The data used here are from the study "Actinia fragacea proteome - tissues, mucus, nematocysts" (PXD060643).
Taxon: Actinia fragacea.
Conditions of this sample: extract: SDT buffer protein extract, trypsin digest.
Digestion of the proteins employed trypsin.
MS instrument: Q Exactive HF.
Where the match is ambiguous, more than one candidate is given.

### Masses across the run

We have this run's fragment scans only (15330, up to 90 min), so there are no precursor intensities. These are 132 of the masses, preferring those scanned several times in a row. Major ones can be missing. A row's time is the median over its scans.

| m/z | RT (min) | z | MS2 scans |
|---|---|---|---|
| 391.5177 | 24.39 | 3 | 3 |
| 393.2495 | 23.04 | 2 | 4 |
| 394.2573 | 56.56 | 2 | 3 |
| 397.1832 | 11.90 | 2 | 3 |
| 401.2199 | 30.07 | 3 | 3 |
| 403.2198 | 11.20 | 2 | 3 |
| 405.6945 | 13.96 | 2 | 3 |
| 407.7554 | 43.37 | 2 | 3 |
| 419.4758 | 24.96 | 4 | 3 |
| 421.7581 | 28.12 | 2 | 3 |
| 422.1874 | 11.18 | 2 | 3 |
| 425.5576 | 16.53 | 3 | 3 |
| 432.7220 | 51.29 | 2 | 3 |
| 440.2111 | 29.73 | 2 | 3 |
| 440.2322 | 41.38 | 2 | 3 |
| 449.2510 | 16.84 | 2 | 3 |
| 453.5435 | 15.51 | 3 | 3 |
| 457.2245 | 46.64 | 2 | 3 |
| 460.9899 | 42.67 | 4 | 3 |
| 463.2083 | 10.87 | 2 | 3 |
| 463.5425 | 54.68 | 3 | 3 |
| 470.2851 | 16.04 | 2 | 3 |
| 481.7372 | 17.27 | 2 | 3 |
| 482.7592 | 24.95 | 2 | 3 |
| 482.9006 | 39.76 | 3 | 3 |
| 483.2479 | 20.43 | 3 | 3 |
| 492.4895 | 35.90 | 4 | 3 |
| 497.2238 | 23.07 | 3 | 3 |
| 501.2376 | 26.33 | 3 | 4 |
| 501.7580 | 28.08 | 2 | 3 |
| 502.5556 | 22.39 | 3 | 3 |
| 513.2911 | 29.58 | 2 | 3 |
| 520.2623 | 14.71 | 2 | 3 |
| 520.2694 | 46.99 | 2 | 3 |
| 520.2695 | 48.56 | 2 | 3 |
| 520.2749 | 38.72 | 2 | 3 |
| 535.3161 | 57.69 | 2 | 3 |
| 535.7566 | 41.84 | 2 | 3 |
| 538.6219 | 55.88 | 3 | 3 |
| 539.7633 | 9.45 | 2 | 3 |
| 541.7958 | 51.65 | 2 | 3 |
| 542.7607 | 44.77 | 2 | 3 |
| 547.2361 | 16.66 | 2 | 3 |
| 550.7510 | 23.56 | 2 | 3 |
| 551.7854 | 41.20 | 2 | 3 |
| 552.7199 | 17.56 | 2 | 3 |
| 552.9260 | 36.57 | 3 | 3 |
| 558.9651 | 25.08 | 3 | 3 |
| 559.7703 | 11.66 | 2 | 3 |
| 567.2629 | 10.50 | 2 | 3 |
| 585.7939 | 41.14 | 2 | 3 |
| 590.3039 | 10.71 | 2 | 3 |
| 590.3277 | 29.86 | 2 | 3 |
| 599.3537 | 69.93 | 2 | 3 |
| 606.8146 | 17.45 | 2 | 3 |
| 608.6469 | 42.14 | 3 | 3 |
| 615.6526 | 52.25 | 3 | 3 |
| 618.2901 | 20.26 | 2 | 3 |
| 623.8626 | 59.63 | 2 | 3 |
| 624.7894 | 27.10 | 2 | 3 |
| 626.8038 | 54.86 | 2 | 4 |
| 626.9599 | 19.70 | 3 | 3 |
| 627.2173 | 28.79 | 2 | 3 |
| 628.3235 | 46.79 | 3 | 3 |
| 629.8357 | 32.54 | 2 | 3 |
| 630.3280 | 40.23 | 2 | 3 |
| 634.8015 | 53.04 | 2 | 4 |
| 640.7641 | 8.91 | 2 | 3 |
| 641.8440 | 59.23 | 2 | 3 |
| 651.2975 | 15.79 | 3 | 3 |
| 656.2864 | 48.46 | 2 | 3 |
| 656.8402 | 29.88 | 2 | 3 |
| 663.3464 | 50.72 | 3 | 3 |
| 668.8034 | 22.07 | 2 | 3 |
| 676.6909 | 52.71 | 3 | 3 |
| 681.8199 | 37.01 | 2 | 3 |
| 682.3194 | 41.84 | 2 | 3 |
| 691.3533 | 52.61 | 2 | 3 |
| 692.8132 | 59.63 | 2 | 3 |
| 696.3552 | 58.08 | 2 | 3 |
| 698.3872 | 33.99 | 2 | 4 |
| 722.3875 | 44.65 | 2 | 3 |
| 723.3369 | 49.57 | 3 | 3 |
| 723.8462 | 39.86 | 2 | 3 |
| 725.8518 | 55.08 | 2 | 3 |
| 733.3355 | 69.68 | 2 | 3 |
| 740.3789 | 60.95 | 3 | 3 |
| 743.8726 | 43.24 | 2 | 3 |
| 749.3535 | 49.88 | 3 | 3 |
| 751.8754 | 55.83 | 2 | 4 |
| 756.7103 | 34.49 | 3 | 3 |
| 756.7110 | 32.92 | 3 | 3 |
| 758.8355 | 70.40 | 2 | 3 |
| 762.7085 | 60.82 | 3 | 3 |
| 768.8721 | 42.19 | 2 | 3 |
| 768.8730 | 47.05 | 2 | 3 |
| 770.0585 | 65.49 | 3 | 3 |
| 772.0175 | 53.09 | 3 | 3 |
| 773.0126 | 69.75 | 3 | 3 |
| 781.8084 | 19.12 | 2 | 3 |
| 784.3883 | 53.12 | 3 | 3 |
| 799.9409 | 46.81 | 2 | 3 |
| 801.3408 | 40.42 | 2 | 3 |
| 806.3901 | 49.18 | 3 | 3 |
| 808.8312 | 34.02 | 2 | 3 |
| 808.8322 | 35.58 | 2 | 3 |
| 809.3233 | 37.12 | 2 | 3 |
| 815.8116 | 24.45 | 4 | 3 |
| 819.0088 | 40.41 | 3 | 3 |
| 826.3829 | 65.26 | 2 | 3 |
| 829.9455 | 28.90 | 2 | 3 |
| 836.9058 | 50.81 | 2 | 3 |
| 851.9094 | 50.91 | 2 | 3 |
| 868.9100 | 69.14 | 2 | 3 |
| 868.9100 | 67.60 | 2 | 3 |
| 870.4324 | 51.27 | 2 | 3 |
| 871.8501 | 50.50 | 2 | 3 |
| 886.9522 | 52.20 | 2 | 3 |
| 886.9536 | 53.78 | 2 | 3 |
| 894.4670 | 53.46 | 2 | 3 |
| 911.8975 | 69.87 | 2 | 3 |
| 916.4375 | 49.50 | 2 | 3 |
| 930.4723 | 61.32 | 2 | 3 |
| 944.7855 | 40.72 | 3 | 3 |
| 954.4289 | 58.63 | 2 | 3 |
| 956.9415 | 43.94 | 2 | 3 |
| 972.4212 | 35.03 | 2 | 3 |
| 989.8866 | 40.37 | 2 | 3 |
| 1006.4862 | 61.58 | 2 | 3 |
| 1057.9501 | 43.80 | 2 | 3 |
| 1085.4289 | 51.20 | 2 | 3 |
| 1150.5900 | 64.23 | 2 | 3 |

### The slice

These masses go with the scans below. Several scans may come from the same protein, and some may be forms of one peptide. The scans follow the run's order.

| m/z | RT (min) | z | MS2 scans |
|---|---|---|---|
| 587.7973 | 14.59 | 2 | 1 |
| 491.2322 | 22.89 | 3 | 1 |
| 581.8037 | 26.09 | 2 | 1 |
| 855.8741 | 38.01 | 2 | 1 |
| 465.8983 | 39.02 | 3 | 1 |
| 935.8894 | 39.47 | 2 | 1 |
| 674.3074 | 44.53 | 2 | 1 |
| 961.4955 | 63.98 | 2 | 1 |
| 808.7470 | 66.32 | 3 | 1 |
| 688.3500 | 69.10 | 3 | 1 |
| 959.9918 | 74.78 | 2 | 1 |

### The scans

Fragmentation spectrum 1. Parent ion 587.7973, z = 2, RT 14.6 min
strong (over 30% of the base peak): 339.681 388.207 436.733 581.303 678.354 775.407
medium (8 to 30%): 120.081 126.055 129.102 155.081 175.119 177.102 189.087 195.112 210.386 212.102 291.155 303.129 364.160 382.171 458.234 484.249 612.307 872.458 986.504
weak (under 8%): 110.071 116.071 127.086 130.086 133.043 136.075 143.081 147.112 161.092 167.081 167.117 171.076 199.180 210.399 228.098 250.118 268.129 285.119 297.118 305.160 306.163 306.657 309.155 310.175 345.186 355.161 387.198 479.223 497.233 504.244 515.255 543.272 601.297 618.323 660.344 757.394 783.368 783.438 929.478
Best hit: STGGPPPPPPDR (near certain, 99%)
From: Basic proline-rich protein-like (LOC116296730, A0A6P8I7J9, Actinia tenebrosa)
Peak assignments:
ion	m/z
int(GP-CO)	127.09
int(GP)	155.08
a2	161.09
int(PP-CO)	167.12
b2-H2O	171.08
y1	175.12
b2	189.09
int(PP)	195.11
int(GGP)	212.10
b3-H2O	228.10
b4-H2O	285.12
b4	303.13
int(GGPP)	309.16
y6++	339.68
b5-H2O	382.17
y3	387.20
y7++	388.21
y8++	436.73
b6-H2O	479.22
y4	484.25
b6	497.23
int(PPPPD)	504.24
y5	581.30
int(PPPPPD)	601.30
y6-H2O	660.34
y6	678.35
y7-H2O	757.39
y7	775.41
y8	872.46
y9	929.48
y10	986.50

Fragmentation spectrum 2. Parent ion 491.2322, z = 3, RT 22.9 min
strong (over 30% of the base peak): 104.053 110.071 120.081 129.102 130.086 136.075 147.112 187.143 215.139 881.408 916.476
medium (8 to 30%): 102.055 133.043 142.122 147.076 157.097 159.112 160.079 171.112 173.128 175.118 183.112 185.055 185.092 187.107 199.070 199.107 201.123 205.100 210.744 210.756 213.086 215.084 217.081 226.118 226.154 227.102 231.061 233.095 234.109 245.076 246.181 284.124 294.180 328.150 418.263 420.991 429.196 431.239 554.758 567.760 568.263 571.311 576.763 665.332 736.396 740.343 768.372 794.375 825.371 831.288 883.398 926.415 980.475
Best hit: no confident match

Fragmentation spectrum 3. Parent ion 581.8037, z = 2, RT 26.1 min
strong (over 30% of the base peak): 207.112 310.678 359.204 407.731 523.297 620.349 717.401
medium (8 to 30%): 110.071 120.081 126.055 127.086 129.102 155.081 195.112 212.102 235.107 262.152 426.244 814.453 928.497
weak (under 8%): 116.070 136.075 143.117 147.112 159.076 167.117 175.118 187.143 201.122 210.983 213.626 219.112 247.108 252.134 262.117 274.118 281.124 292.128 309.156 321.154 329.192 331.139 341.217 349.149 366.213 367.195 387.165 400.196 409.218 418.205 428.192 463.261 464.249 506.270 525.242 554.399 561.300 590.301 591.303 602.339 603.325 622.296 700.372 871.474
Best hit: SFGGPPPPPPGR (near certain, 99%)
From: Basic proline-rich protein-like (LOC116296730, A0A6P8I7J9, Actinia tenebrosa)
Peak assignments:
ion	m/z
immonium F	120.08
int(GP-CO)	127.09
int(GP)	155.08
int(PP-CO)	167.12
y1	175.12
int(PP)	195.11
a2	207.11
int(GGP)	212.10
b2	235.11
int(GPP)	252.13
int(FGG)	262.12
b3-H2O	274.12
b3	292.13
int(GGPP)	309.16
y6++	310.68
a4	321.15
y3	329.19
b4-H2O	331.14
b4	349.15
y7++	359.20
y8++	407.73
y4-NH3	409.22
y4	426.24
b5-H2O	428.19
y5-NH3	506.27
y5	523.30
b6-H2O	525.24
y6-NH3	603.33
y6	620.35
b7-H2O	622.30
y7-NH3	700.37
y7	717.40
y8	814.45
y9	871.47
y10	928.50

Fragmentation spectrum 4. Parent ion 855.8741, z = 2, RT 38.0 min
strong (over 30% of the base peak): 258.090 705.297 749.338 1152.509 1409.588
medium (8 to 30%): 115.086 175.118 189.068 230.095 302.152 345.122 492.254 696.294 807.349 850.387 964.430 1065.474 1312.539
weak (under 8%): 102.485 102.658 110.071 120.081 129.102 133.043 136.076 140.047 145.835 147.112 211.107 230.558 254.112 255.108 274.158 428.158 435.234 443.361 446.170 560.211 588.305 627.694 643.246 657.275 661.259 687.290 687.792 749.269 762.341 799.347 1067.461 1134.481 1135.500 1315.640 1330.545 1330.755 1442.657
Best hit: MGIPC(+57.02)STNTPC(+57.02)GPYR (near certain, 99%)
From: Uncharacterized protein LOC116297541 (LOC116297541, A0A6P8I287, Actinia tenebrosa)
Peak assignments:
ion	m/z
immonium C(cam)	133.04
immonium Y	136.08
y1	175.12
b2	189.07
int(PC(+57.02)-CO)	230.10
int(PC(+57.02))	258.09
a3	274.16
b3	302.15
int(PC(+57.02)S)	345.12
y3	435.23
int(PC(+57.02)ST)	446.17
y4	492.25
int(PC(+57.02)STN)	560.21
int(PC(+57.02)STNT)	661.26
y12-H2O++	696.29
y12++	705.30
y6	749.34
y7	850.39
y8	964.43
y9	1065.47
y10	1152.51
y11	1312.54
y12	1409.59

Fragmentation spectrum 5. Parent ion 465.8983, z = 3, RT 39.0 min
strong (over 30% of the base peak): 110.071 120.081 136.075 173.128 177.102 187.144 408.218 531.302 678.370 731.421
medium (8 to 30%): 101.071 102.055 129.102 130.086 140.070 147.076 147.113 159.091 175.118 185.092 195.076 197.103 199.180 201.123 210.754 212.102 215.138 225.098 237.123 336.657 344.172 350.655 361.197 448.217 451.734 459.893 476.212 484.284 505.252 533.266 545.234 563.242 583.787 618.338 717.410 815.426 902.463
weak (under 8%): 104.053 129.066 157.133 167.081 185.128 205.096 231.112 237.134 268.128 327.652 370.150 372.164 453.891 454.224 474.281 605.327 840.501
Best hit: QTTYSHFGIWR (near certain, 99%)
From: Uncharacterized protein LOC116297541 (LOC116297541, A0A6P8I287, Actinia tenebrosa)
Peak assignments:
ion	m/z
a1	101.07
immonium H	110.07
immonium F	120.08
immonium Y	136.08
immonium W	159.09
y1	175.12
int(FG-CO)	177.10
int(SH-CO)	197.10
int(FG)	205.10
b2-H2O	212.10
int(SH)	225.10
y2-NH3	344.17
b6-H2O++	350.66
y2	361.20
int(SHF)	372.16
y6++	408.22
y7++	451.73
precursor-H2O+++	459.89
y3	474.28
b4-H2O	476.21
y4	531.30
y8++	533.27
b5-H2O	563.24
y9++	583.79
y5	678.37
y6	815.43
y7	902.46

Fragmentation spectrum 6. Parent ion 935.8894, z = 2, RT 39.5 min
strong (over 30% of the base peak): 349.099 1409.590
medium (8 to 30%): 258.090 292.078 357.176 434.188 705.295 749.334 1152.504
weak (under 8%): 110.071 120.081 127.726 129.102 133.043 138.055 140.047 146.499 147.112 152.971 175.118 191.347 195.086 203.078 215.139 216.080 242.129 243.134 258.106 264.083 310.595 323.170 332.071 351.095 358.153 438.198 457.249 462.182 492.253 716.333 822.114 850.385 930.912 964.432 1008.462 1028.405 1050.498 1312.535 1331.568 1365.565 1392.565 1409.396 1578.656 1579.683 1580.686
Compared with scan 4, the neutral mass is about 160.03 Da heavier. Shared peaks include scan 4's y4, y6, y7, y8, y10, y11, y12 and y12++. Shifted by that mass: scan 4's b2 to 349.10 (b3 here), b3 to 462.18 (b4 here).
Best hit: C(+57.02)MGIPC(+57.02)STNTPC(+57.02)GPYR (near certain, 99%)
From: Uncharacterized protein LOC116297541 (LOC116297541, A0A6P8I287, Actinia tenebrosa)
Peak assignments:
ion	m/z
a1	133.04
y1	175.12
int(PC(+57.02))	258.09
a2	264.08
b2	292.08
b3	349.10
a4	434.19
b4	462.18
y4	492.25
y12++	705.30
y6	749.33
y7	850.39
y8	964.43
y10	1152.50
y11	1312.54
y12-NH3	1392.57
y12	1409.59
y14	1579.68
y14 isotope	1580.69

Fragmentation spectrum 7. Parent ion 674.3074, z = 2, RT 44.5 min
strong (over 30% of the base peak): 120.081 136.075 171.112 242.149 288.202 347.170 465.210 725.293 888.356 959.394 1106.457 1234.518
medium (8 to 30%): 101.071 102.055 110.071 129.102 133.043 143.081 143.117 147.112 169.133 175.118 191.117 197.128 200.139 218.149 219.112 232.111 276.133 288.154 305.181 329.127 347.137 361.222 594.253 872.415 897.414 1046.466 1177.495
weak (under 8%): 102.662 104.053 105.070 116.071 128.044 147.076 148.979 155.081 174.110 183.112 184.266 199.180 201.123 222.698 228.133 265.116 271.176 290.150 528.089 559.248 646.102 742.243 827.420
Best hit: IGAFAYMEC(+57.02)SAK (near certain, 99%)
From: Ras-like GTP-binding protein RHO (LOC116305465, A0A6P8IVC8, Actinia tenebrosa)
Peak assignments:
ion	m/z
immonium E	102.06
immonium M	104.05
immonium F	120.08
y1-H2O	129.10
immonium C(cam)	133.04
immonium Y	136.08
a2	143.12
y1	147.11
b2	171.11
int(AF-CO)	191.12
y2-H2O	200.14
y2-NH3	201.12
y2	218.15
int(AF)	219.11
b3	242.15
int(GAF)	276.13
y3-NH3	288.15
int(AFA)	290.15
y3	305.18
int(GAFA)	347.17
y4	465.21
y5	594.25
y6	725.29
y7	888.36
y8	959.39
y9	1106.46
y10	1177.50
y11	1234.52

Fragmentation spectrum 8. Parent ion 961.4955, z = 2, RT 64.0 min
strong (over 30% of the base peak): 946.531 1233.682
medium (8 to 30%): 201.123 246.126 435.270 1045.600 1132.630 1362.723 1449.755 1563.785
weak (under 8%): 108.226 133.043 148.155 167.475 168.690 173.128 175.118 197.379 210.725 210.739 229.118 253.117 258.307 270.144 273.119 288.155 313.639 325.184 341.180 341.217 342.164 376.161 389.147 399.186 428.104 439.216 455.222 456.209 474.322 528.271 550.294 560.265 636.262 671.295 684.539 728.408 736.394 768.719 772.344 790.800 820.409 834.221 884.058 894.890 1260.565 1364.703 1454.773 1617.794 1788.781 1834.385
Best hit: none found

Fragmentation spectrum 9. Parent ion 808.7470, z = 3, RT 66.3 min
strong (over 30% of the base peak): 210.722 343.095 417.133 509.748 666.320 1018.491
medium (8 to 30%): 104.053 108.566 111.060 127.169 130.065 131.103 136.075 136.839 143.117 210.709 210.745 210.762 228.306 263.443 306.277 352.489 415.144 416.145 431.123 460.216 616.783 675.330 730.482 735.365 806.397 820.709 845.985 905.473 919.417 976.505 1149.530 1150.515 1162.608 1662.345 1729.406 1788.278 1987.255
Best hit: VPGQHVVDADMISVAVATDMIQK (very likely, 90%)
From: Stress response protein nst1-like (LOC116306919, A0A6P8J0C4, Actinia tenebrosa)
Peak assignments:
ion	m/z
immonium M	104.05
b10++	509.75
b13-H2O++	666.32
b13++	675.33
y6	735.37
y7	806.40
y8	905.47
y9	976.51
b10	1018.49
b11	1149.53
y11	1162.61

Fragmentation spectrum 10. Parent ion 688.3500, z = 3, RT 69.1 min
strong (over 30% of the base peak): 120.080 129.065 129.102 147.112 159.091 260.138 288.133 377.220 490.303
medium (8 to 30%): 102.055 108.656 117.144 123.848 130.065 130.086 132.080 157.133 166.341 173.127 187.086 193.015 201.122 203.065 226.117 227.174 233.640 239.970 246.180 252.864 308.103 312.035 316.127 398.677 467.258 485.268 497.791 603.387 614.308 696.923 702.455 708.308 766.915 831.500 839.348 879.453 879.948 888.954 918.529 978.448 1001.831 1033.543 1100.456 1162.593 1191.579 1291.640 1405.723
Best hit: TWENKLEEDSEVLLMVK (near certain, 99%)
From: Protein CutA homolog (LOC116297729, A0A6P8I2X6, Actinia tenebrosa)
Peak assignments:
ion	m/z
immonium E	102.06
y1-H2O	129.10
y1-NH3	130.09
y1	147.11
immonium W	159.09
int(DS)	203.07
int(LL)	227.17
y2	246.18
a2	260.14
b2	288.13
int(WE)	316.13
y3	377.22
int(ENKL)	485.27
y4	490.30
y5	603.39
y6	702.46
y13++	766.92
y7	831.50
y15-H2O++	879.45
y15-NH3++	879.95
y8	918.53
y10	1162.59
y11	1291.64

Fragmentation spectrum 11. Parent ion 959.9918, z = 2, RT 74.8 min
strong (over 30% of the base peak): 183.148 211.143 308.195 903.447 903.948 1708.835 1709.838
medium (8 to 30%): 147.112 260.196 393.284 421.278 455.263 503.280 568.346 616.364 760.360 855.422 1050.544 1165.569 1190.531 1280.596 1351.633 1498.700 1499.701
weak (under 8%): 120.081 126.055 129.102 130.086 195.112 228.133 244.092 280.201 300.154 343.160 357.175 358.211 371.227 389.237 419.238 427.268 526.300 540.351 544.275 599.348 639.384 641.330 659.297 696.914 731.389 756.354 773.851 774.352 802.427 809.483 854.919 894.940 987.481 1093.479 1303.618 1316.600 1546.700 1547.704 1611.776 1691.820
Best hit: unidentified

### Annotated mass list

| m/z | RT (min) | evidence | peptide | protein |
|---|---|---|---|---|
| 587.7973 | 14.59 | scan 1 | STGGPPPPPPDR | Basic proline-rich protein-like (A0A6P8I7J9) |
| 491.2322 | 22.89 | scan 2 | unknown | - |
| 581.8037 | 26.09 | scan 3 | SFGGPPPPPPGR | Basic proline-rich protein-like (A0A6P8I7J9) |
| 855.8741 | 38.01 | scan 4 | MGIPC(+57.02)STNTPC(+57.02)GPYR | Uncharacterized protein LOC116297541 (A0A6P8I287) |
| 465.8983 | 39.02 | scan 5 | QTTYSHFGIWR | Uncharacterized protein LOC116297541 (A0A6P8I287) |
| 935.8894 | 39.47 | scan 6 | C(+57.02)MGIPC(+57.02)STNTPC(+57.02)GPYR | Uncharacterized protein LOC116297541 (A0A6P8I287) |
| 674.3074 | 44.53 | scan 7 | IGAFAYMEC(+57.02)SAK | Ras-like GTP-binding protein RHO (A0A6P8IVC8) |
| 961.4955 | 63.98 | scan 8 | unknown | - |
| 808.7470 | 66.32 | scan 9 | VPGQHVVDADMISVAVATDMIQK | Stress response protein nst1-like (A0A6P8J0C4) |
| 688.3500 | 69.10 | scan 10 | TWENKLEEDSEVLLMVK | Protein CutA homolog (A0A6P8I2X6) |
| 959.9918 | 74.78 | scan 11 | unknown | - |

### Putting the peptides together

- Scans 1 and 3: 2 peptides of Basic proline-rich protein-like (LOC116296730, A0A6P8I7J9, Actinia tenebrosa). These scans cover residues 249-272 of its 590 residues.
- Scans 4, 5 and 6: 3 peptides of Uncharacterized protein LOC116297541 (LOC116297541, A0A6P8I287, Actinia tenebrosa). These scans cover residues 68-83 and 109-119 of its 287 residues.